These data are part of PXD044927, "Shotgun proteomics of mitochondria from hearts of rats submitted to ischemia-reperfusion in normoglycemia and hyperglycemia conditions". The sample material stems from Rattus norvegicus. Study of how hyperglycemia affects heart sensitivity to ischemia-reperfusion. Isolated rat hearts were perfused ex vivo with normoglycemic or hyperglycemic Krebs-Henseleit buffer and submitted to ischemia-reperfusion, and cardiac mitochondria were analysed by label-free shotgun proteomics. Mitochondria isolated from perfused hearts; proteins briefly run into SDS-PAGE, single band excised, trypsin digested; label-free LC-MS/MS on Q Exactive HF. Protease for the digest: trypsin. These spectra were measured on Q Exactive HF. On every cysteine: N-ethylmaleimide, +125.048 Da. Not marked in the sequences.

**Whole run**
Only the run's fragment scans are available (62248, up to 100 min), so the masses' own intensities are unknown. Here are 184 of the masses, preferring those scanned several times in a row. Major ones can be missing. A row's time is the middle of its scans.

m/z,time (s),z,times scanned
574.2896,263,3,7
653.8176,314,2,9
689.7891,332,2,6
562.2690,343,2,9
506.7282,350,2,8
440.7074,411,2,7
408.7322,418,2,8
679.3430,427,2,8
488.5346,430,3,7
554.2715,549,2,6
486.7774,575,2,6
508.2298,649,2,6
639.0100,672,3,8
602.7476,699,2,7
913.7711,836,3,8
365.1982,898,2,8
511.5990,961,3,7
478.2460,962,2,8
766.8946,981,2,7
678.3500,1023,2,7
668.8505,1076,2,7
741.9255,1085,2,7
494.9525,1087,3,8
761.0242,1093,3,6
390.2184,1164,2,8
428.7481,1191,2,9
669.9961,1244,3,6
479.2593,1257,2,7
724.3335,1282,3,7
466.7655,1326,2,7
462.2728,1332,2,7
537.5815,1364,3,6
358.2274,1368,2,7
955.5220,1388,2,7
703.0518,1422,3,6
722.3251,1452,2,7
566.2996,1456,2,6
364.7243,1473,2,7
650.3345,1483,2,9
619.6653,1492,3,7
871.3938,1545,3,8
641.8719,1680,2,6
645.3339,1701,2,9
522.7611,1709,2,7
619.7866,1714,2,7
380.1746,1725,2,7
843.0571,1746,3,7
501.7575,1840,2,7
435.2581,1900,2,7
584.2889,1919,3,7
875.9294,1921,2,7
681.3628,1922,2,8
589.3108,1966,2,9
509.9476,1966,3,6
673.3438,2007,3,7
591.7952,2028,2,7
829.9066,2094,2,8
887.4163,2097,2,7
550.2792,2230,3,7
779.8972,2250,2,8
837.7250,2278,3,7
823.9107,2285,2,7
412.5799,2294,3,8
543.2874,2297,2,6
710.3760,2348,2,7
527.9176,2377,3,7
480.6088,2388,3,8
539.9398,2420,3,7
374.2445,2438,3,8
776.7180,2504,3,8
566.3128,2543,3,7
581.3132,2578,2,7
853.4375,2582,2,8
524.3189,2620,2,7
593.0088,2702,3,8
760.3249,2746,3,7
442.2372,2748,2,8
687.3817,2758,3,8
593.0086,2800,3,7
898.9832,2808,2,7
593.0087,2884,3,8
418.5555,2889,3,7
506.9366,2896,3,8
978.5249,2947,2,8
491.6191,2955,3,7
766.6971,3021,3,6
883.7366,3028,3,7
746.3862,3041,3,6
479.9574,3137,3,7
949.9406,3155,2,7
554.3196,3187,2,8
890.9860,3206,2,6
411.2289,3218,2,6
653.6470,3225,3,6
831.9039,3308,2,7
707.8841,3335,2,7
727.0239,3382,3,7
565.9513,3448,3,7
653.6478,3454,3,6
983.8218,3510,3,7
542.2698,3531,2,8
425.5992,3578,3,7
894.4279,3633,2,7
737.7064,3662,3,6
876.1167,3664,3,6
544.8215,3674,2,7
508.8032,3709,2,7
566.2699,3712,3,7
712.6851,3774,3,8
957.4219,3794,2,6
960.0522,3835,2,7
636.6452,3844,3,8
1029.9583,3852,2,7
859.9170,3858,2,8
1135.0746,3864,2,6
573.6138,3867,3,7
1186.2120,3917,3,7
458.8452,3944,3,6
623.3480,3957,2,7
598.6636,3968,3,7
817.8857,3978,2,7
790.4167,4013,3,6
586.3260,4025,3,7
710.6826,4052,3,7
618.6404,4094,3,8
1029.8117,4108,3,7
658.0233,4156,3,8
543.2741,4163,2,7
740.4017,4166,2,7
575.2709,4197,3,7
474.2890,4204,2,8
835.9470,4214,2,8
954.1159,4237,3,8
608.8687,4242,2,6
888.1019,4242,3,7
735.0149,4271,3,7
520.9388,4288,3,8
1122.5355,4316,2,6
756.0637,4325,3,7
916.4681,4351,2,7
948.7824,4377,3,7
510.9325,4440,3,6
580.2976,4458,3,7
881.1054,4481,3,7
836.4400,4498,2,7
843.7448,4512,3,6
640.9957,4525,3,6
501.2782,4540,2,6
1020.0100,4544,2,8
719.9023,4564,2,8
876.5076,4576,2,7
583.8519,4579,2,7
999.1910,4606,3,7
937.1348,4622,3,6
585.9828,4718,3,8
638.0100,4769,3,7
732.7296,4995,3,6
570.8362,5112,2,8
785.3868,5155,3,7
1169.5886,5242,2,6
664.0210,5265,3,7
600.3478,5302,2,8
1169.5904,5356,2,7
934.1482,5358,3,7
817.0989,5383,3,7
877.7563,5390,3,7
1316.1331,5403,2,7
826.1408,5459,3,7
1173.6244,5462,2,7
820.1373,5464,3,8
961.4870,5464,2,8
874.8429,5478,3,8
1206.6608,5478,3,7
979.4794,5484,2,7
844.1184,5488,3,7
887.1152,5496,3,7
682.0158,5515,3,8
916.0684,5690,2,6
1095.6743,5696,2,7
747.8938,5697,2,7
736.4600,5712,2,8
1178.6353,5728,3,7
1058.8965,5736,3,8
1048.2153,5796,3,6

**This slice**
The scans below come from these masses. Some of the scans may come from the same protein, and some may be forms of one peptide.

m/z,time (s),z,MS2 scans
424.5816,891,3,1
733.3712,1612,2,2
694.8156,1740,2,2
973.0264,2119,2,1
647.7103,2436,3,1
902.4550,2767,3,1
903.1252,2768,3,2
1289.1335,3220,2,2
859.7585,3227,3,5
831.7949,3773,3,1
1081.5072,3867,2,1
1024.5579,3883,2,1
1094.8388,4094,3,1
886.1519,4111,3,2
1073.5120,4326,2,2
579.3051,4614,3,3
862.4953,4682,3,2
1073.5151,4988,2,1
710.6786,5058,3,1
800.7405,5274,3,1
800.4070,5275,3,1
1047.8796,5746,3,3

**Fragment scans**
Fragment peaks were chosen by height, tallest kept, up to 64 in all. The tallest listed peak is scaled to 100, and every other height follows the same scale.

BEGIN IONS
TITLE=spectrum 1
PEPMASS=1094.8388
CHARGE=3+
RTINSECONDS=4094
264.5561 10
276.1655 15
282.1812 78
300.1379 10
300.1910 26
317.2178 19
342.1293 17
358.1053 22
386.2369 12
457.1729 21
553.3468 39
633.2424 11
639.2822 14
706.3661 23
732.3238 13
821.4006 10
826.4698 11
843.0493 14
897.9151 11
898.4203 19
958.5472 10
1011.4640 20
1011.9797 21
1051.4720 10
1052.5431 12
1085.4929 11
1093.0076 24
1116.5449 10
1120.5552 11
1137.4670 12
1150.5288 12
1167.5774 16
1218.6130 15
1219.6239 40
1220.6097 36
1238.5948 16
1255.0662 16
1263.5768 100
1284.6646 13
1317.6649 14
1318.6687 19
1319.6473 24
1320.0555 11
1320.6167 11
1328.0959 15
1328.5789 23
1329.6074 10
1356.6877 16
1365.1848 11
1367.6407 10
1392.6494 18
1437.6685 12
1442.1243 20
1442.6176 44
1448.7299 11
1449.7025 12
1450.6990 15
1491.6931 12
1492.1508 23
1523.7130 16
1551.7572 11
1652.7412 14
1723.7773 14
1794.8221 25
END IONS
Explained peaks: 276.1655: y2, 282.1812: b3-H2O, 300.1910: b3, 342.1293: int. PED, 457.1729: int. VCE, 706.3661: y6, 821.4006: y7, 897.9151: y17 2+, 898.4203: y17 2+ M+1, 1011.4640: y20 2+, 1093.0076: y21 2+, 1120.5552: y10, 1150.5288: y22 2+, 1255.0662: y24-NH3 2+, 1263.5768: y24 2+, 1328.0959: y25 2+, 1392.6494: y13, 1442.1243: y26 2+, 1442.6176: y26 2+ M+1, 1523.7130: y14, 1652.7412: y15, 1723.7773: y16, 1794.8221: y17
Sequence: VTVVCEPEDYGAVAAEMQGSGNKDTSLETR at M+1 [99%]

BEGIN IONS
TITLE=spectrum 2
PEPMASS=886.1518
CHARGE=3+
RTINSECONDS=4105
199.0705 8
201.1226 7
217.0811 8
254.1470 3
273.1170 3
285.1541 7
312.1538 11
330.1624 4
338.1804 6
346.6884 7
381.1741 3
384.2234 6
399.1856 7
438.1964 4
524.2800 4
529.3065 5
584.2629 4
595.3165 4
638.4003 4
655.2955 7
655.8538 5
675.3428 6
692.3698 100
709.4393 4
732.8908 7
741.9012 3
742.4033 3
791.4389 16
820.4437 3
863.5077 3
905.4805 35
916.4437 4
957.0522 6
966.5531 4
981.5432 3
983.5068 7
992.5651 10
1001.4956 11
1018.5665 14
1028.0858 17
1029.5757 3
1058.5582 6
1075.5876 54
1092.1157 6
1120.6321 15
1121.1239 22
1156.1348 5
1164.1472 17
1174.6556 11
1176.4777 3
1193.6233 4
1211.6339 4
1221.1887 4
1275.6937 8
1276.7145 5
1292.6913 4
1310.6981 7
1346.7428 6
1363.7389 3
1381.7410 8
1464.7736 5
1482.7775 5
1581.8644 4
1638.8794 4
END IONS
Explained peaks: 199.0705: b2-H2O, 201.1226: int. SL, 217.0811: b2, 273.1170: int. SGQ, 285.1541: int. GLN, 312.1538: b3-H2O, 330.1624: b3, 338.1804: y2, 346.6884: y6 2+, 384.2234: int. VGLN, 399.1856: b4-H2O, 524.2800: y4, 584.2629: b6-H2O, 595.3165: y5, 655.2955: b7-H2O, 655.8538: b13 2+, 675.3428: y6-NH3, 692.3698: y6, 732.8908: b15-H2O 2+, 741.9012: b15 2+, 742.4033: b15 2+ M+1, 791.4389: y7, 905.4805: y8, 957.0522: y18 2+, 992.5651: y19 2+, 1001.4956: b10, 1018.5665: y9, 1028.0858: y20 2+, 1058.5582: y10-NH3, 1075.5876: y10, 1092.1157: y21 2+, 1120.6321: y22 2+, 1121.1239: y22 2+ M+1, 1164.1472: y23 2+, 1174.6556: y11, 1193.6233: b12-H2O, 1211.6339: b12, 1275.6937: y12, 1292.6913: b13-H2O, 1310.6981: b13, 1346.7428: y13, 1363.7389: b14-H2O, 1381.7410: b14, 1464.7736: b15-H2O, 1482.7775: b15, 1581.8644: b16, 1638.8794: b17
Sequence: ESLSGQAATRPLVATVGLNVPASVRY [99%]

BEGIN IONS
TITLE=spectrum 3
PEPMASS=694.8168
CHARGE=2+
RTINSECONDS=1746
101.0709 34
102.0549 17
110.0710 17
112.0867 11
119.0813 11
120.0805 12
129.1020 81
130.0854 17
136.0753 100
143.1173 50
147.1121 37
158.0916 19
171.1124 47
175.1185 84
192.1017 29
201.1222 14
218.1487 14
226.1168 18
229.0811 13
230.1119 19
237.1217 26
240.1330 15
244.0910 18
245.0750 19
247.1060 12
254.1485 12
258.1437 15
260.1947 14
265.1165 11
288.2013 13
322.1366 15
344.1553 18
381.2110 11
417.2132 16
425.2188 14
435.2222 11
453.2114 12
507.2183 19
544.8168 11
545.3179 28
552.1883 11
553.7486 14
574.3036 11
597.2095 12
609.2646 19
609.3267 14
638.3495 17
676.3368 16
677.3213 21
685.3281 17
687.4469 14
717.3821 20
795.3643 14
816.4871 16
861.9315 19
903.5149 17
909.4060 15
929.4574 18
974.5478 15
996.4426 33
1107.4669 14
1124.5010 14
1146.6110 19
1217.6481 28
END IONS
Explained peaks: 101.0709: Imm-Q, 129.1020: y1-H2O, 130.0854: y1-NH3, 136.0753: Imm-Y, 147.1121: y1, 201.1222: y2-NH3, 218.1487: y2, 237.1217: a2, 247.1060: b2-H2O, 265.1165: b2, 381.2110: y3, 553.7486: y9-H2O 2+, 609.2646: y4, 795.3643: y6, 909.4060: y7, 996.4426: y8, 1107.4669: y9-NH3, 1124.5010: y9
Sequence: YTQSNSVCYAK [90%]

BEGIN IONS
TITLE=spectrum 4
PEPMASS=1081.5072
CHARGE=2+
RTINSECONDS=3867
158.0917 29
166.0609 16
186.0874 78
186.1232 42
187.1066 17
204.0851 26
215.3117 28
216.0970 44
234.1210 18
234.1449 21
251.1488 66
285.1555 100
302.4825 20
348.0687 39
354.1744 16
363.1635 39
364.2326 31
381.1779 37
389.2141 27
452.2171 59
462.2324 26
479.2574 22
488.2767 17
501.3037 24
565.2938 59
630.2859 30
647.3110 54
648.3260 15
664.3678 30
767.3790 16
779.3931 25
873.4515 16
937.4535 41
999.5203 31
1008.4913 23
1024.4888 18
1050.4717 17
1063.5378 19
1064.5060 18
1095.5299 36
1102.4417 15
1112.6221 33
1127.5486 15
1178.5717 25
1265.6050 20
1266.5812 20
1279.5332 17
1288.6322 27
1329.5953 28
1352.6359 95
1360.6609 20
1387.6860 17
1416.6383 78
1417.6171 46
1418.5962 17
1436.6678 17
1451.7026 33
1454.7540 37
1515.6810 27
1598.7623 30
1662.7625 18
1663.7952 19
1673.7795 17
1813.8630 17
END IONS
Explained peaks: 158.0917: a2, 186.0874: b2, 187.1066: int. VS, 216.0970: int. SQ, 234.1449: y2, 285.1555: b3, 354.1744: b4-H2O, 363.1635: y3-H2O, 381.1779: y3, 452.2171: y4, 462.2324: int. VSQF, 501.3037: y5-CH4SO, 565.2938: y5, 630.2859: b6-NH3, 647.3110: b6, 664.3678: y6, 779.3931: y7, 937.4535: y9, 1008.4913: y10, 1024.4888: y20 2+, 1050.4717: b10-NH3, 1095.5299: y11, 1178.5717: y12-CH4SO, 1265.6050: y13-CH4SO, 1329.5953: y13, 1352.6359: y14-CH4SO, 1416.6383: y14, 1451.7026: y15-CH4SO, 1515.6810: y15, 1598.7623: y16-CH4SO, 1662.7625: y16, 1813.8630: y18-CH4SO
Sequence: NAVSQFVSSM[Oxidation]SASADVLAM[Oxidation]SK [99%]

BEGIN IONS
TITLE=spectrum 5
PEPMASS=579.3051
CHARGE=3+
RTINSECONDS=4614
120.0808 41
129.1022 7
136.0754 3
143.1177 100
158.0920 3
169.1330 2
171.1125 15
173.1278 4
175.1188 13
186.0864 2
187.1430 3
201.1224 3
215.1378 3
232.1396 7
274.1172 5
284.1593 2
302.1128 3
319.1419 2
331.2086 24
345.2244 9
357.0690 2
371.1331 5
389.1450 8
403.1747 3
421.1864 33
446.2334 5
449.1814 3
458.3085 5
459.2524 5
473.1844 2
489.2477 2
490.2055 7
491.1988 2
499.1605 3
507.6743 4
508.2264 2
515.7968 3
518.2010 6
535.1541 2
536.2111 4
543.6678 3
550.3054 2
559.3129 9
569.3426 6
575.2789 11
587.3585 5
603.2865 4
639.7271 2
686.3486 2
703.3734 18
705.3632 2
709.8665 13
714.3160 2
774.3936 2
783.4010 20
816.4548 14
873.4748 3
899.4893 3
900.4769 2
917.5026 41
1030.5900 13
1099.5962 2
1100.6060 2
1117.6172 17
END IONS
Explained peaks: 158.0920: y1-NH3, 175.1188: y1, 187.1430: a2, 215.1378: b2, 284.1593: b3-H2O, 446.2334: b5, 559.3129: b6, 1099.5962: b12-H2O, 1100.6060: b12-H2O M+1, 1117.6172: b12
Sequence: LTSGSLSTSGILLDSER [90%]

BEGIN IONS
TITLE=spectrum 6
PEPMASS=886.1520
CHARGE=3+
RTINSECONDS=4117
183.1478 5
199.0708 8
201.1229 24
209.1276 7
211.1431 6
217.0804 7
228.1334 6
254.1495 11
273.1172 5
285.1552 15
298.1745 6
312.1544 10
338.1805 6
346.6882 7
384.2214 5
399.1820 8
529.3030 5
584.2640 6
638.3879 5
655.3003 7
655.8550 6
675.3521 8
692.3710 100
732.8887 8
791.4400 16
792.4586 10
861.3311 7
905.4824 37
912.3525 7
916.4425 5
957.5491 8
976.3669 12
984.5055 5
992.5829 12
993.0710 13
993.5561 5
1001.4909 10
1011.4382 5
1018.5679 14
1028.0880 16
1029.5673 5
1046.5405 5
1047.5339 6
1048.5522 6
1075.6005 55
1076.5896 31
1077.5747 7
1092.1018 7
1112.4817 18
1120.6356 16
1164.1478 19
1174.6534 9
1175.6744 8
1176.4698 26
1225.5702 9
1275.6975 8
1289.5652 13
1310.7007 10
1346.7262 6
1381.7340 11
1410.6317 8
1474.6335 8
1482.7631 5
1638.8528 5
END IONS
Same precursor as scan 2 and at about the same time. Shared peaks include scan 2's y11, y12, y13, y19 2+, y20 2+, y21 2+, y22 2+ and y23 2+.
Explained peaks: 183.1478: int. PL-CO, 199.0708: b2-H2O, 201.1229: int. SL, 211.1431: int. PL, 217.0804: b2, 228.1334: int. LN, 273.1172: int. SGQ, 285.1552: int. GLN, 312.1544: b3-H2O, 338.1805: y2, 346.6882: y6 2+, 384.2214: int. VGLN, 399.1820: b4-H2O, 584.2640: b6-H2O, 655.3003: b7-H2O, 655.8550: b13 2+, 675.3521: y6-NH3, 692.3710: y6, 732.8887: b15-H2O 2+, 791.4400: y7, 905.4824: y8, 992.5829: y19 2+, 1001.4909: b10, 1018.5679: y9, 1028.0880: y20 2+, 1075.6005: y10, 1092.1018: y21 2+, 1120.6356: y22 2+, 1164.1478: y23 2+, 1174.6534: y11, 1275.6975: y12, 1310.7007: b13, 1346.7262: y13, 1381.7340: b14, 1482.7631: b15, 1638.8528: b17
Sequence: ESLSGQAATRPLVATVGLNVPASVRY [99%]

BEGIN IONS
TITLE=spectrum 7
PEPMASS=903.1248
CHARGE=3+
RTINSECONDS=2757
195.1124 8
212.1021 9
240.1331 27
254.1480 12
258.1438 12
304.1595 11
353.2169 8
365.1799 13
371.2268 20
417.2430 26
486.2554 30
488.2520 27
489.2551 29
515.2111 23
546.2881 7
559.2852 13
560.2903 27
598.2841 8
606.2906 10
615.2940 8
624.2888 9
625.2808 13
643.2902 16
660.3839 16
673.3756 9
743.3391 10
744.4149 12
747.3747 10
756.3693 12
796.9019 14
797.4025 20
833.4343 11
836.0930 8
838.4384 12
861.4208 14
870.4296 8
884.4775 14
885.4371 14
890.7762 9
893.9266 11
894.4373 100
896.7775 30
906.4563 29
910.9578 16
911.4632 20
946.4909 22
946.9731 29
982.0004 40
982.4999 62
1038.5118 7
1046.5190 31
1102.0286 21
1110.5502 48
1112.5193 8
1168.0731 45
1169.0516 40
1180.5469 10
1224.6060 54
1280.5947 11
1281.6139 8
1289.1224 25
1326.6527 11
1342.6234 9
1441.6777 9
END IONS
Explained peaks: 240.1331: b2-H2O, 258.1438: b2, 304.1595: y2, 353.2169: b3-H2O, 371.2268: b3, 417.2430: y3, 486.2554: b4, 598.2841: b11-NH3 2+, 747.3747: y12 2+, 796.9019: y13 2+, 797.4025: y13 2+ M+1, 861.4208: y14 2+, 885.4371: b8, 894.4373: y7, 896.7775: p-NH3 3+, 906.4563: b16 2+, 910.9578: y15 2+, 911.4632: y15 2+ M+1, 946.4909: y16 2+, 982.0004: y17 2+, 982.4999: y17 2+ M+1, 1046.5190: y18 2+, 1102.0286: y19-NH3 2+, 1110.5502: y19 2+, 1168.0731: y20 2+, 1224.6060: y21 2+, 1280.5947: y22-NH3 2+, 1281.6139: b12-H2O, 1289.1224: y22 2+
Sequence: KEIDQEAAVEVSQLRDPQHDLER at M+2 [99%]

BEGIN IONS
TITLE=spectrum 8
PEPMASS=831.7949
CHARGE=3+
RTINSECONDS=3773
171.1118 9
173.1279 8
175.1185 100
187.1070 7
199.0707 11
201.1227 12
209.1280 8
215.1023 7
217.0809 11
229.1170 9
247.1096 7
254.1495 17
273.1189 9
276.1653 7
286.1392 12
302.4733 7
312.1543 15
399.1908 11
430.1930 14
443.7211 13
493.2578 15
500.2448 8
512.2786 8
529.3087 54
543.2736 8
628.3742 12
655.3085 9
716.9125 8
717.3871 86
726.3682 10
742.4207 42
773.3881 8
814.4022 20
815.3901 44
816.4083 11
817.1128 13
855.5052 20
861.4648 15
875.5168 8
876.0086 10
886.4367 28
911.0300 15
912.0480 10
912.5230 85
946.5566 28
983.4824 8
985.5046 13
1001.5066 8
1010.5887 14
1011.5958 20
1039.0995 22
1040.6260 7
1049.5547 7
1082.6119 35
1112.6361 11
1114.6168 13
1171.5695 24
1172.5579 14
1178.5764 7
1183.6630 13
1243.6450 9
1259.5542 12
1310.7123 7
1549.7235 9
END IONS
Compared with scan 2, the neutral mass is about 163.07 Da lighter. Shared peaks include scan 2's b2, b10 and b13. Moved by the same mass: that scan's y6 to 529.3087 (y5 here), y7 to 628.3742 (y6 here), y8 to 742.4207 (y7 here), y9 to 855.5052 (y8 here), y10 to 912.5230 (y9 here).
Explained peaks: 171.1118: int. VA, 173.1279: int. SL-CO, 175.1185: y1, 187.1070: int. SV, 199.0707: b2-H2O, 201.1227: int. SL, 217.0809: b2, 273.1189: int. SGQ, 312.1543: b3-H2O, 399.1908: b4-H2O, 512.2786: y5-NH3, 529.3087: y5, 628.3742: y6, 655.3085: b7-H2O, 742.4207: y7, 855.5052: y8, 875.5168: y17 2+, 911.0300: y18 2+, 912.5230: y9, 946.5566: y19 2+, 983.4824: b10-H2O, 1001.5066: b10, 1010.5887: y20 2+, 1011.5958: y10, 1039.0995: y21 2+, 1082.6119: y22 2+, 1112.6361: y11, 1183.6630: y12, 1310.7123: b13
Sequence: ESLSGQAATRPLVATVGLNVPASVR [99%]

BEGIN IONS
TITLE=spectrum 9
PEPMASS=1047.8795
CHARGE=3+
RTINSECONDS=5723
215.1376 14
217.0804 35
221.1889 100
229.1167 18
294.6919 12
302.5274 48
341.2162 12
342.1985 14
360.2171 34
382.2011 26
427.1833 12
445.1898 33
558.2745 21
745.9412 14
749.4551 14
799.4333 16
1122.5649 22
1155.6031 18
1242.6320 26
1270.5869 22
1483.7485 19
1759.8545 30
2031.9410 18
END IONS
Explained peaks: none
Sequence: unidentified

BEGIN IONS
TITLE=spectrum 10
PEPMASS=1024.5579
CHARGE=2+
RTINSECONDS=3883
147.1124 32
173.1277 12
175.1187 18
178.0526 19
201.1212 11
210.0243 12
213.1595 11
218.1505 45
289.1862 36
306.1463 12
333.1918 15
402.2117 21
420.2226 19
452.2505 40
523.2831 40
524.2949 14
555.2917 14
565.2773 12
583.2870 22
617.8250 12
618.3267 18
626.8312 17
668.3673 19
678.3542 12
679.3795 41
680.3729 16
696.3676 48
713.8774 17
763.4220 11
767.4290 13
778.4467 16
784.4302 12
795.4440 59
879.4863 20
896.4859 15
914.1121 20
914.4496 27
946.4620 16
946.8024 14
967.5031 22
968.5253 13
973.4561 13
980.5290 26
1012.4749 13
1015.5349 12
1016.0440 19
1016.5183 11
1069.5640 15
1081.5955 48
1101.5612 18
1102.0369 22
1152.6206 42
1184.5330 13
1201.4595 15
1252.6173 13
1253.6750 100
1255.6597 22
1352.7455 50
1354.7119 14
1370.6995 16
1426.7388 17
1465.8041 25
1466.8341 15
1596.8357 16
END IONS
Explained peaks: 147.1124: y1, 201.1212: y2-NH3, 213.1595: int. LV, 218.1505: y2, 289.1862: y3, 306.1463: int. AYA, 333.1918: b3, 402.2117: b4-H2O, 420.2226: b4, 452.2505: y4, 523.2831: y5, 555.2917: a5, 565.2773: b5-H2O, 583.2870: b5, 618.3267: y13-H2O 2+, 626.8312: b12-H2O 2+, 668.3673: y14-NH3 2+, 678.3542: b6-H2O, 679.3795: y7, 696.3676: b6, 713.8774: b14 2+, 763.4220: b15 2+, 778.4467: y8, 795.4440: b7, 879.4863: y9, 896.4859: b8, 980.5290: y10, 1015.5349: p-H2O 2+, 1016.0440: p-NH3 2+, 1081.5955: y11, 1152.6206: y12, 1253.6750: y13, 1352.7455: y14, 1426.7388: b14, 1465.8041: y15, 1596.8357: b16
Sequence: KGFSYLVTATTTVGVAYAAK [99%]

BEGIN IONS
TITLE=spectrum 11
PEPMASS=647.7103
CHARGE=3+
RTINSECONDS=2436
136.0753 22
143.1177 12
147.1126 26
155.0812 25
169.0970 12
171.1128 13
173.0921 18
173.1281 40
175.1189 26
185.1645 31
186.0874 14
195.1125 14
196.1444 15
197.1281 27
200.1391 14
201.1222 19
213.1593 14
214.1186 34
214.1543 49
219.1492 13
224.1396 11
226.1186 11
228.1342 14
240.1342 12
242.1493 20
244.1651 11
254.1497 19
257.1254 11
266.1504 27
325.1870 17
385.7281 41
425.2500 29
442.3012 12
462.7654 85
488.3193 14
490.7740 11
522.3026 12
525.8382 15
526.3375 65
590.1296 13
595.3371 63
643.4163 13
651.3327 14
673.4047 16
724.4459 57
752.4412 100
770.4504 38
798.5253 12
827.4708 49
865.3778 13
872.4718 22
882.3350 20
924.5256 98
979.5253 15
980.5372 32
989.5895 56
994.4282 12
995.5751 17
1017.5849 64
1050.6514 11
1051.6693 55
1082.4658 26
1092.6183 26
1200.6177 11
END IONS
Explained peaks: 143.1177: int. AV-CO, 155.0812: int. PG, 169.0970: int. PA, 171.1128: int. AV, 173.1281: int. VT-CO, 175.1189: y1, 186.0874: int. GQ, 195.1125: int. PP, 197.1281: int. VP, 200.1391: int. QV-CO, 201.1222: int. VT, 214.1543: a2, 224.1396: b2-H2O, 226.1186: int. APG, 228.1342: int. QV, 242.1493: b2, 266.1504: int. PPA, 385.7281: y7 2+, 425.2500: b8 2+, 462.7654: y9 2+, 488.3193: y4, 595.3371: y12 2+, 673.4047: y6, 724.4459: a7, 752.4412: b7, 770.4504: y7, 827.4708: y8, 924.5256: y9, 989.5895: a10, 1017.5849: b10, 1092.6183: y11
Sequence: LQSRPAVPPAPGPGQVTLR [90%]

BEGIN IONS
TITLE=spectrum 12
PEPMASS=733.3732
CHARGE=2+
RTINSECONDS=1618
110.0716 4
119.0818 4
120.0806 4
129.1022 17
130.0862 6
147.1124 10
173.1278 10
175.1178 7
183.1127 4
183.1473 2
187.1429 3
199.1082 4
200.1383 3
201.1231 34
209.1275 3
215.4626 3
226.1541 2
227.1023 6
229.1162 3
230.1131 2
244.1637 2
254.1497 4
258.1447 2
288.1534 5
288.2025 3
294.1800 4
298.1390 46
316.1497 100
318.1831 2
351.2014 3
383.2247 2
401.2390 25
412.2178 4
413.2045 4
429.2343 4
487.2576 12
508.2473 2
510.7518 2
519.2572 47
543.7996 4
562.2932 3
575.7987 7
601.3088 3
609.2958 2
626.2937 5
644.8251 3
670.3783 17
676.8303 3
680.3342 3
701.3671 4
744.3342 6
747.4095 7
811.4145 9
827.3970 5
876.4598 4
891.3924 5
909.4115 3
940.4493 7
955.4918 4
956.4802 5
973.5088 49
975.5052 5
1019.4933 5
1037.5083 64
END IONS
Explained peaks: 120.0806: Imm-F, 129.1022: y1-H2O, 130.0862: y1-NH3, 147.1124: y1, 173.1278: a2, 183.1127: b2-H2O, 199.1082: int. PE-CO, 201.1231: b2, 227.1023: int. PE, 229.1162: int. DI, 288.1534: a3, 294.1800: y2, 298.1390: b3-H2O, 316.1497: b3, 401.2390: a4, 412.2178: int. PEGK, 413.2045: int. SDIP, 429.2343: b4, 487.2576: y9-CH4SO 2+, 519.2572: y9 2+, 543.7996: y10-CH4SO 2+, 562.2932: y5-CH4SO, 575.7987: y10 2+, 626.2937: y5, 644.8251: y12-CH4SO 2+, 676.8303: y12 2+, 701.3671: p-CH4SO 2+, 747.4095: y7-CH4SO, 811.4145: y7, 876.4598: y8-CH4SO, 940.4493: y8, 973.5088: y9-CH4SO, 1019.4933: y9-H2O, 1037.5083: y9
Sequence: LSDIPEGKNM[Oxidation]AFK [99%]

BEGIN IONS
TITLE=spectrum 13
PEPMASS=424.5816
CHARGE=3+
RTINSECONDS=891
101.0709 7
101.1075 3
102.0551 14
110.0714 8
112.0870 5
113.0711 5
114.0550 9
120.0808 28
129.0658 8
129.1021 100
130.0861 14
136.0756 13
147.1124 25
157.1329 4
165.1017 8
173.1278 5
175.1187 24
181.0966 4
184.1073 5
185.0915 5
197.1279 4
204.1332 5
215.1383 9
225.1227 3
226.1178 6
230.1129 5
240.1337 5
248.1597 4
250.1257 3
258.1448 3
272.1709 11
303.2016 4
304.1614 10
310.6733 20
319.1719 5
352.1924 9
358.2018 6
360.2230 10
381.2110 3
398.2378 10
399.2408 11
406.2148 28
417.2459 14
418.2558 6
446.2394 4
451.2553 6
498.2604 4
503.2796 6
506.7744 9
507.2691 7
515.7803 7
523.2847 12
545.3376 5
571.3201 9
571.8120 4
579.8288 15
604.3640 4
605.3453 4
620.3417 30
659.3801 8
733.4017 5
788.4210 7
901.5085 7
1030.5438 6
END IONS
Explained peaks: 101.1075: Imm-K, 102.0551: Imm-E, 112.0870: Imm-R-NH3, 175.1187: y1, 304.1614: y2, 399.2408: y3-H2O, 417.2459: y3, 451.2553: y7 2+, 506.7744: y8-H2O 2+, 507.2691: y8-NH3 2+, 515.7803: y8 2+, 545.3376: y4, 571.3201: y9-NH3 2+, 579.8288: y9 2+, 659.3801: y5, 788.4210: y6, 901.5085: y7, 1030.5438: y8
Sequence: IKELENKIER [99%]
Apparently also in the isolation window: GATPYGGVK (2+, m/z 425.23): 129.0658: b2, 147.1124: y1, 230.1129: b3, 303.2016: y3, 360.2230: y4, 523.2847: y5, 620.3417: y6

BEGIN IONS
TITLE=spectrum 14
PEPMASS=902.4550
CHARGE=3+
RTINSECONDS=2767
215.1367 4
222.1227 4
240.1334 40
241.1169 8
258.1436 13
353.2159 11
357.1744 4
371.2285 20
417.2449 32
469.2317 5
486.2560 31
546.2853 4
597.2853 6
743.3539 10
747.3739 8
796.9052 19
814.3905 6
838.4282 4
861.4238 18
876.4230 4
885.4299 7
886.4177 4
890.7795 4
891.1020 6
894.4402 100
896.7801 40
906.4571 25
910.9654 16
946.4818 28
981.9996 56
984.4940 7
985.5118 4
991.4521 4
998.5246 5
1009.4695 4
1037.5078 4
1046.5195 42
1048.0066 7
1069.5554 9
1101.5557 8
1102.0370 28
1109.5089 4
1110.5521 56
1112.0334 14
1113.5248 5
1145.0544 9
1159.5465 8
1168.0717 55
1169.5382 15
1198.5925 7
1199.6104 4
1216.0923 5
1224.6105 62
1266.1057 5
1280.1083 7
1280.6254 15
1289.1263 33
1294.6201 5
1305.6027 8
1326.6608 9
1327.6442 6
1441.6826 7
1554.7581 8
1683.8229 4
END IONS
Explained peaks: 240.1334: b2-H2O, 241.1169: b2-NH3, 258.1436: b2, 353.2159: b3-H2O, 357.1744: int. IDQ, 371.2285: b3, 417.2449: y3, 469.2317: b4-NH3, 486.2560: b4, 597.2853: b5-NH3, 743.3539: b6, 747.3739: y12 2+, 796.9052: y13 2+, 814.3905: b7, 861.4238: y14 2+, 876.4230: y7-H2O, 885.4299: b8, 894.4402: y7, 896.7801: p-NH3 3+, 906.4571: b16 2+, 910.9654: y15 2+, 946.4818: y16 2+, 981.9996: y17 2+, 984.4940: b9, 991.4521: y8-H2O, 1009.4695: y8, 1037.5078: y18-H2O 2+, 1046.5195: y18 2+, 1101.5557: y19-H2O 2+, 1102.0370: y19-NH3 2+, 1110.5521: y19 2+, 1145.0544: b20 2+, 1159.5465: y20-NH3 2+, 1168.0717: y20 2+, 1216.0923: y21-NH3 2+, 1224.6105: y21 2+, 1266.1057: b22 2+, 1280.1083: y22-H2O 2+, 1280.6254: y22-NH3 2+, 1289.1263: y22 2+
Sequence: KEIDQEAAVEVSQLRDPQHDLER [99%]

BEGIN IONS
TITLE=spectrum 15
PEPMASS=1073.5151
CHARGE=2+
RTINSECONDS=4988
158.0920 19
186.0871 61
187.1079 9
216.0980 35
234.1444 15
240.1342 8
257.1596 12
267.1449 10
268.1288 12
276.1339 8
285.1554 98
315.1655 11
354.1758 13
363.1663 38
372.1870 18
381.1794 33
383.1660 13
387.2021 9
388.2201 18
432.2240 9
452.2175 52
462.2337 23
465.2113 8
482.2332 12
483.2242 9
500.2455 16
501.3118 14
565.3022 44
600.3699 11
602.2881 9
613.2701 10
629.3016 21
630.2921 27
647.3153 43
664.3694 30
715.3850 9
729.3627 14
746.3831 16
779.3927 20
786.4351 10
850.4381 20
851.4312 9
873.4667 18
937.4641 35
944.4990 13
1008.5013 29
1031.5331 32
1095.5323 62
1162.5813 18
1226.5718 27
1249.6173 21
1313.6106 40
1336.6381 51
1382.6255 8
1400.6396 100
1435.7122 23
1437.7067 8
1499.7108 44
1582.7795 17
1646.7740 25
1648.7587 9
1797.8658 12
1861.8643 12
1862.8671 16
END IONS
Relative to scan 4, this peptide measures about 15.98 Da lighter. Recurring here: scan 4's y3, y4, y5, y6, y7, y9, y10 and y11. Moved by the same mass: scan 4's y13 to 1313.6106, y14 to 1400.6396, y15 to 1499.7108, y16 to 1646.7740.
Explained peaks: 158.0920: a2, 186.0871: b2, 187.1079: int. VS, 216.0980: int. SQ, 234.1444: y2, 257.1596: a3, 267.1449: b3-H2O, 268.1288: b3-NH3, 276.1339: int. QF, 285.1554: b3, 315.1655: int. VSQ, 354.1758: b4-H2O, 363.1663: y3-H2O, 372.1870: b4, 381.1794: y3, 388.2201: y4-CH4SO, 452.2175: y4, 462.2337: int. VSQF, 482.2332: b5-H2O, 483.2242: b5-NH3, 500.2455: b5, 565.3022: y5, 600.3699: y6-CH4SO, 629.3016: b6-H2O, 630.2921: b6-NH3, 647.3153: b6, 664.3694: y6, 729.3627: b7-NH3, 746.3831: b7, 779.3927: y7, 786.4351: y8-CH4SO, 850.4381: y8, 873.4667: y9-CH4SO, 937.4641: y9, 944.4990: y10-CH4SO, 1008.5013: y10, 1031.5331: y11-CH4SO, 1095.5323: y11, 1162.5813: y12-CH4SO, 1226.5718: y12, 1313.6106: y13, 1336.6381: y14-CH4SO, 1382.6255: y14-H2O, 1400.6396: y14, 1435.7122: y15-CH4SO, 1499.7108: y15, 1582.7795: y16-CH4SO, 1646.7740: y16, 1797.8658: y18-CH4SO, 1861.8643: y18, 1862.8671: y18 M+1
Sequence: NAVSQFVSSMSASADVLAM[Oxidation]SK [99%]

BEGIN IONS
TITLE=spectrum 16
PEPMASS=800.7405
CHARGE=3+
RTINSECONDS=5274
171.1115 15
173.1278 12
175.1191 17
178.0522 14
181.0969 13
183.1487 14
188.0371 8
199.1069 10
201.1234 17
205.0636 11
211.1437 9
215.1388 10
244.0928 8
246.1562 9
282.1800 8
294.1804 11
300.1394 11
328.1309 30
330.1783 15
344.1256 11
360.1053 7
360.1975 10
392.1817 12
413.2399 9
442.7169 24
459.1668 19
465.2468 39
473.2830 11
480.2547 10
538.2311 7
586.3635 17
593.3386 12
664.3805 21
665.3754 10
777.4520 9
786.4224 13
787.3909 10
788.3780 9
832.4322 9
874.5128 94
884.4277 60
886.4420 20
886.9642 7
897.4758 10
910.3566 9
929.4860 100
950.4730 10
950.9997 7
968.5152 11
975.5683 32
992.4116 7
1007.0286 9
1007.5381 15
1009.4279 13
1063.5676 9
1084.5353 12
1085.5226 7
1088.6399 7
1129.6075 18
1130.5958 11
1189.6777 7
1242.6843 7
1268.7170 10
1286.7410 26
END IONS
Explained peaks: 175.1191: y1, 246.1562: y2, 282.1800: int. PLA, 300.1394: a2, 328.1309: b2, 392.1817: int. YDL, 413.2399: int. PTLT, 459.1668: b3, 480.2547: y4, 593.3386: y5, 664.3805: y6, 777.4520: y7, 874.5128: y8, 975.5683: y9, 1088.6399: y10, 1189.6777: y11, 1268.7170: y12-H2O, 1286.7410: y12
Sequence: VCMVYDLYPTLTPLAIAYAR at M+2 [90%]

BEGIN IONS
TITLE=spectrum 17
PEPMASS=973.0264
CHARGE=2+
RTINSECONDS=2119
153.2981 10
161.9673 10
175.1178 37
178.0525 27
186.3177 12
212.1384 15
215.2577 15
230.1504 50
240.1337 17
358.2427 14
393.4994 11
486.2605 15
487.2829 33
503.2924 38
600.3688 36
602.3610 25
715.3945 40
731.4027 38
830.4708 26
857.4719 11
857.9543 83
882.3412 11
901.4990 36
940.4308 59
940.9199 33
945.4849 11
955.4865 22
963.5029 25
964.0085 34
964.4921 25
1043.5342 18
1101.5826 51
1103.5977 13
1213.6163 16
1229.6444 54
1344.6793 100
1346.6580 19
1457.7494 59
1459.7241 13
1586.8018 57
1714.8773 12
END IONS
Explained peaks: 175.1178: y1, 212.1384: b2-H2O, 230.1504: b2, 358.2427: b3, 486.2605: y4-NH3, 487.2829: b4, 503.2924: y4, 600.3688: b5, 602.3610: y5, 715.3945: b6, 731.4027: y6, 830.4708: y7, 857.9543: y15 2+, 901.4990: y8, 955.4865: b8-NH3, 963.5029: p-H2O 2+, 964.0085: p-NH3 2+, 1043.5342: b9, 1101.5826: y10, 1229.6444: y11, 1344.6793: y12, 1457.7494: y13, 1586.8018: y14, 1714.8773: y15
Sequence: TKKEIDQEAAVEVSQLR at M+1 [99%]

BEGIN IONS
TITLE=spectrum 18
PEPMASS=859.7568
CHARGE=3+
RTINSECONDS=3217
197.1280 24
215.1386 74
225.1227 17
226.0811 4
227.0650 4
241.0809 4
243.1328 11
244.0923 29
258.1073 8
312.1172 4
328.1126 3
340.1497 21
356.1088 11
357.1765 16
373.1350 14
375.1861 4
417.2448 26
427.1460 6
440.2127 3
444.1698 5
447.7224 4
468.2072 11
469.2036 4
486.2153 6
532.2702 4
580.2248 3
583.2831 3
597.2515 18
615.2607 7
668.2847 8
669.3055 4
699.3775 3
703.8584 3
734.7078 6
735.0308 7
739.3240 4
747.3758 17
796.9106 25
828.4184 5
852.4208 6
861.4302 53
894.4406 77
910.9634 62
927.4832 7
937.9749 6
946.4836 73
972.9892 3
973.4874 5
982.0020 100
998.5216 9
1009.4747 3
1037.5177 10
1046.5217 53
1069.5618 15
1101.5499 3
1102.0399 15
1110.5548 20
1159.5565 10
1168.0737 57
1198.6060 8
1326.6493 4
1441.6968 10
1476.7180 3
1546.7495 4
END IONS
Compared with scan 14, this peptide measures about 128.09 Da lighter. Recurring here: that scan's y13 2+, y14 2+, y15 2+, y16 2+, y17 2+, y18 2+, y19 2+ and y20 2+. Moved by the same mass: that scan's b3 to 243.1328 (b2 here), b6 to 615.2607 (b5 here).
Explained peaks: 215.1386: a2, 225.1227: b2-H2O, 243.1328: b2, 244.0923: int. DQ, 258.1073: int. QE, 340.1497: b3-H2O, 357.1765: int. IDQ, 373.1350: int. DQE, 417.2448: y3, 444.1698: int. DQEA, 447.7224: y7 2+, 468.2072: b4-H2O, 486.2153: b4, 532.2702: y4, 583.2831: y9 2+, 597.2515: b5-H2O, 615.2607: b5, 668.2847: b6-H2O, 703.8584: y11 2+, 739.3240: b7-H2O, 747.3758: y12 2+, 796.9106: y13 2+, 852.4208: y14-H2O 2+, 861.4302: y14 2+, 894.4406: y7, 910.9634: y15 2+, 937.9749: y16-NH3 2+, 946.4836: y16 2+, 972.9892: y17-H2O 2+, 973.4874: y17-NH3 2+, 982.0020: y17 2+, 1009.4747: y8, 1037.5177: y18-H2O 2+, 1046.5217: y18 2+, 1101.5499: y19-H2O 2+, 1102.0399: y19-NH3 2+, 1110.5548: y19 2+, 1159.5565: y20-NH3 2+, 1168.0737: y20 2+, 1476.7180: y12-NH3
Sequence: EIDQEAAVEVSQLRDPQHDLER [99%]

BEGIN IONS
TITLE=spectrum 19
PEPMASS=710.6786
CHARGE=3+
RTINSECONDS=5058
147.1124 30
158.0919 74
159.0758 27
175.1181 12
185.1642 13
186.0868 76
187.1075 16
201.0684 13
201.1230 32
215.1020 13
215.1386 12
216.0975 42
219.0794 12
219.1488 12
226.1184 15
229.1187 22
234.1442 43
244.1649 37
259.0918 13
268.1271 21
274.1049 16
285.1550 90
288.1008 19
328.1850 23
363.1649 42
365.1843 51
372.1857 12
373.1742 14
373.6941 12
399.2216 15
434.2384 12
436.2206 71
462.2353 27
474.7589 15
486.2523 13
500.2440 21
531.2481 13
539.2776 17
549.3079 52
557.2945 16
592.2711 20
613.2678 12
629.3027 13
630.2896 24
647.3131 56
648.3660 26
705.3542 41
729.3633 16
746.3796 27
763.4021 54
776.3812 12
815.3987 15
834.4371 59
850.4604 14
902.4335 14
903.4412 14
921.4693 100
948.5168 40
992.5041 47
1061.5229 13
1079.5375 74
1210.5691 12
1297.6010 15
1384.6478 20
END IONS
Against scan 15, the neutral mass is about 16.00 Da lighter. Shared peaks include that scan's b2, b3, b4, b5, b6, b7 and y2. Moved by the same mass: that scan's y3 to 365.1843, y4 to 436.2206, y5 to 549.3079, y7 to 763.4021, y8 to 834.4371.
Explained peaks: 147.1124: y1, 158.0919: a2, 159.0758: int. SA, 186.0868: b2, 187.1075: int. VS, 201.0684: int. SM-H2O, 215.1020: int. DV, 216.0975: int. SQ, 219.0794: int. SM, 234.1442: y2, 268.1271: b3-NH3, 274.1049: int. SAD, 285.1550: b3, 328.1850: int. DVL, 363.1649: int. SQF, 365.1843: y3, 372.1857: b4, 373.6941: y7-NH3 2+, 399.2216: int. ADVL, 436.2206: y4, 462.2353: int. VSQF, 500.2440: b5, 549.3079: y5, 629.3027: b6-H2O, 630.2896: b6-NH3, 647.3131: b6, 746.3796: b7, 763.4021: y7, 815.3987: b8-H2O, 834.4371: y8, 902.4335: b9-H2O, 903.4412: b9-H2O M+1, 921.4693: y9, 992.5041: y10, 1061.5229: y11-H2O, 1079.5375: y11, 1210.5691: y12, 1297.6010: y13, 1384.6478: y14
Sequence: NAVSQFVSSMSASADVLAMSK [99%]

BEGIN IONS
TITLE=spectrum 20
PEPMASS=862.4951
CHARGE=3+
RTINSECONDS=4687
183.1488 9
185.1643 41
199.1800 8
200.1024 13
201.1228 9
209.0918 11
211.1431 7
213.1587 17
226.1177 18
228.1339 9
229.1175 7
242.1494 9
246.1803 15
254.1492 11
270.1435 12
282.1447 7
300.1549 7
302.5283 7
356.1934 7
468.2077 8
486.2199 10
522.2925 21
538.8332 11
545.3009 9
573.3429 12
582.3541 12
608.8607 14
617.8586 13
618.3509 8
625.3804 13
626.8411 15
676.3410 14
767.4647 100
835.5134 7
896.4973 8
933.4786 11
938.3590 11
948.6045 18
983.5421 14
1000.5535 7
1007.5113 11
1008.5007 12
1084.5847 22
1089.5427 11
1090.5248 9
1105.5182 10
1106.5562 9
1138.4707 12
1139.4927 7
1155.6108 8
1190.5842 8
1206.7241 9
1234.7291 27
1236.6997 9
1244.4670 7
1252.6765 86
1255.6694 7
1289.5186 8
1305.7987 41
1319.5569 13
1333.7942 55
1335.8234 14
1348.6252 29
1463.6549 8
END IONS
Explained peaks: 183.1488: int. PL-CO, 185.1643: int. VL-CO, 200.1024: int. AGA, 201.1228: int. LD-CO, 211.1431: int. PL, 213.1587: int. VL, 228.1339: b3, 229.1175: int. LD, 242.1494: int. LQ, 246.1803: y2, 270.1435: int. PAT, 356.1934: b5, 486.2199: int. PATSE, 522.2925: int. PPVLD, 538.8332: b11 2+, 573.3429: b12-H2O 2+, 582.3541: b12 2+, 608.8607: b13-H2O 2+, 617.8586: b13 2+, 625.3804: b7, 626.8411: y12 2+, 767.4647: y7, 835.5134: b9, 896.4973: y8, 948.6045: b10, 983.5421: y9, 1084.5847: y10, 1155.6108: y11, 1206.7241: a13, 1234.7291: b13, 1252.6765: y12, 1305.7987: a14, 1333.7942: b14
Sequence: GVAGALRPLLQSAVPATSEPPVLDVK [99%]

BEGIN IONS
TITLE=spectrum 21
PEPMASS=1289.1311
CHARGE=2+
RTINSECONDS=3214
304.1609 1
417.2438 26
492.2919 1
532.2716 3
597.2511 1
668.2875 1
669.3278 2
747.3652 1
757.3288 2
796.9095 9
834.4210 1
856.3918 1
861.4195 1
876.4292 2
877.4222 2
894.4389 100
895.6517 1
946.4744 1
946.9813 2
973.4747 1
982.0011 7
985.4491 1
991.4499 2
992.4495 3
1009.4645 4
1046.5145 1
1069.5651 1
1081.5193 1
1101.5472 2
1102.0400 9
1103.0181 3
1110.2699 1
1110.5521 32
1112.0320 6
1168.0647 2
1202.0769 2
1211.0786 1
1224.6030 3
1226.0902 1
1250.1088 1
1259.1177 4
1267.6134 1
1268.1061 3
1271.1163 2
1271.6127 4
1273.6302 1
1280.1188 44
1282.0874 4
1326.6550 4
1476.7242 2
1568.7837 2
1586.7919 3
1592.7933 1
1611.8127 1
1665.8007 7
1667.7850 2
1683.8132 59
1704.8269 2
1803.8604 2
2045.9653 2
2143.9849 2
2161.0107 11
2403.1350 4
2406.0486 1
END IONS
The same neutral mass as scan 18, at another charge and at about the same time. Shared peaks include scan 18's y12 2+, y13 2+, y14 2+, y16 2+, y17 2+, y18 2+, y19 2+ and y20 2+.
Explained peaks: 304.1609: y2, 417.2438: y3, 532.2716: y4, 597.2511: b5-H2O, 668.2875: b6-H2O, 669.3278: y5, 747.3652: y12 2+, 757.3288: b7, 796.9095: y13 2+, 856.3918: b8, 861.4195: y14 2+, 876.4292: y7-H2O, 877.4222: y7-NH3, 894.4389: y7, 946.4744: y16 2+, 946.9813: y16 2+ M+1, 973.4747: y17-NH3 2+, 982.0011: y17 2+, 985.4491: b9, 991.4499: y8-H2O, 992.4495: y8-NH3, 1009.4645: y8, 1046.5145: y18 2+, 1101.5472: y19-H2O 2+, 1102.0400: y19-NH3 2+, 1110.5521: y19 2+, 1168.0647: y20 2+, 1202.0769: b21 2+, 1224.6030: y21 2+, 1280.1188: p-H2O 2+, 1476.7242: y12-NH3, 1568.7837: b14, 1592.7933: y13, 1665.8007: b15-H2O, 1683.8132: b15, 1704.8269: y14-NH3, 2045.9653: b18, 2143.9849: b19-NH3, 2161.0107: b19, 2403.1350: b21
Sequence: EIDQEAAVEVSQLRDPQHDLER [99%]

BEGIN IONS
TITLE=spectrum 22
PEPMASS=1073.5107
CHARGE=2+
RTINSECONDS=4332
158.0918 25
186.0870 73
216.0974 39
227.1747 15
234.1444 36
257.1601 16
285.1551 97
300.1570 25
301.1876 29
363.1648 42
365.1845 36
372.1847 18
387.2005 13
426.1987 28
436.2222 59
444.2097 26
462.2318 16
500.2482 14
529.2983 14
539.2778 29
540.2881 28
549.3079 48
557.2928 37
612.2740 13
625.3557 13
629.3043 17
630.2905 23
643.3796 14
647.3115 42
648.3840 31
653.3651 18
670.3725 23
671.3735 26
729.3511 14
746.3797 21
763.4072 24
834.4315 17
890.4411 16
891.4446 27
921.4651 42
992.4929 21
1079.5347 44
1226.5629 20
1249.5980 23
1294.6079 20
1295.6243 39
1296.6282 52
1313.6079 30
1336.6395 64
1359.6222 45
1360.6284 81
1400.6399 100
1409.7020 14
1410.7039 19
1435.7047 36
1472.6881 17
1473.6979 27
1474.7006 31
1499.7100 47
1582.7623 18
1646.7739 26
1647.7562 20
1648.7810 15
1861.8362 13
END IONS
Same precursor as scan 15, but 11 min earlier. A modification may sit on another residue here, which would move the fragments between the two sites. The peaks in common include scan 15's b7, y2, y12, y13, y14, y15, y16 and y18.
Explained peaks: 158.0918: a2, 186.0870: b2, 216.0974: int. SQ, 234.1444: y2, 257.1601: a3, 285.1551: b3, 363.1648: int. SQF, 365.1845: y3, 372.1847: b4, 436.2222: y4, 462.2318: int. VSQF, 500.2482: b5, 549.3079: y5, 629.3043: b6-H2O, 630.2905: b6-NH3, 647.3115: b6, 648.3840: y6, 729.3511: b7-NH3, 746.3797: b7, 763.4072: y7, 834.4315: y8, 921.4651: y9, 992.4929: y10, 1079.5347: y11, 1226.5629: y12, 1313.6079: y13, 1336.6395: y14-CH4SO, 1400.6399: y14, 1435.7047: y15-CH4SO, 1499.7100: y15, 1646.7739: y16, 1861.8362: y18
Sequence: NAVSQFVSSM[Oxidation]SASADVLAMSK [99%]

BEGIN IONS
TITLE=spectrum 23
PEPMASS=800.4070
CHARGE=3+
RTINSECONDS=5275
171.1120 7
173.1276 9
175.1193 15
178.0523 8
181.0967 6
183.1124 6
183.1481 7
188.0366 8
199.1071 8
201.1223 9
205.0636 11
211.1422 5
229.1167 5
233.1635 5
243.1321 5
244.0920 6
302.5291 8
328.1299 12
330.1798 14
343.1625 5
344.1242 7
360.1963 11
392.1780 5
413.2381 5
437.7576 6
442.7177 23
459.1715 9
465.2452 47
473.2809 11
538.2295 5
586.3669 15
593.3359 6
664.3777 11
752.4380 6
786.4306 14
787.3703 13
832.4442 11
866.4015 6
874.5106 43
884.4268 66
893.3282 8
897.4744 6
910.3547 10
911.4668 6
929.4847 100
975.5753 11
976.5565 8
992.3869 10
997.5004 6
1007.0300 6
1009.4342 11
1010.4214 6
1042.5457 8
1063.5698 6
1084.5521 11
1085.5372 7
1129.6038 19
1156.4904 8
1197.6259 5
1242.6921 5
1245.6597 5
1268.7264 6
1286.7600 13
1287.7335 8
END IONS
Explained peaks: 175.1193: y1, 328.1299: b2, 437.7576: y8 2+, 459.1715: b3, 593.3359: y5, 664.3777: y6, 874.5106: y8, 975.5753: y9, 1268.7264: y12-H2O, 1286.7600: y12
Sequence: VCMVYDLYPTLTPLAIAYAR at M+1 [90%]

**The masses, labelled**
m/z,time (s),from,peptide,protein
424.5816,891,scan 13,IKELENKIER,Bst2
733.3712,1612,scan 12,LSDIPEGKNM[Oxidation]AFK,Uqcrfs1
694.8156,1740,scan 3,YTQSNSVCYAK,Atic
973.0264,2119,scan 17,TKKEIDQEAAVEVSQLR at M+1,Uqcrfs1
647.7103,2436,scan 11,LQSRPAVPPAPGPGQVTLR,Vat1
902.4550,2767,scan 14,KEIDQEAAVEVSQLRDPQHDLER,Uqcrfs1
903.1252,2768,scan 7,KEIDQEAAVEVSQLRDPQHDLER at M+2,Uqcrfs1
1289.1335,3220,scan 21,EIDQEAAVEVSQLRDPQHDLER,Uqcrfs1
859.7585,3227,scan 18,EIDQEAAVEVSQLRDPQHDLER,Uqcrfs1
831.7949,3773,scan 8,ESLSGQAATRPLVATVGLNVPASVR,Uqcrfs1
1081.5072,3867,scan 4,NAVSQFVSSM[Oxidation]SASADVLAM[Oxidation]SK,Uqcrfs1
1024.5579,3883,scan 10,KGFSYLVTATTTVGVAYAAK,Uqcrfs1
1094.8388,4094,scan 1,VTVVCEPEDYGAVAAEMQGSGNKDTSLETR at M+1,Atic
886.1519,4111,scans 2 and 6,ESLSGQAATRPLVATVGLNVPASVRY,Uqcrfs1
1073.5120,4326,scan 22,NAVSQFVSSM[Oxidation]SASADVLAMSK,Uqcrfs1
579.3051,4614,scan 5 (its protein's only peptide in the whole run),LTSGSLSTSGILLDSER,Dennd5a (rests on one peptide)
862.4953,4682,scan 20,GVAGALRPLLQSAVPATSEPPVLDVK,Uqcrfs1
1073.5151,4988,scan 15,NAVSQFVSSMSASADVLAM[Oxidation]SK,Uqcrfs1
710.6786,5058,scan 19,NAVSQFVSSMSASADVLAMSK,Uqcrfs1
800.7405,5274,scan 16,VCMVYDLYPTLTPLAIAYAR at M+2,Atic
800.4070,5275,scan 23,VCMVYDLYPTLTPLAIAYAR at M+1,Atic
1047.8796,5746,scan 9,unlabelled,-

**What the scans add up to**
- Scans 1, 3, 16 and 23: 3 peptides of Bifunctional purine biosynthesis protein ATIC (Atic, O35567). These scans cover residues 142-171, 286-305 and 427-437 of its 592 residues.
- Scans 2, 4, 6, 7, 8, 10, 12, 14, 15, 17, 18, 19, 20, 21 and 22: 9 peptides of Cytochrome b-c1 complex subunit Rieske, mitochondrial (Uqcrfs1, P20788). These scans cover residues 21-46, 53-78, 111-151, 156-168 and 180-204 of its 274 residues.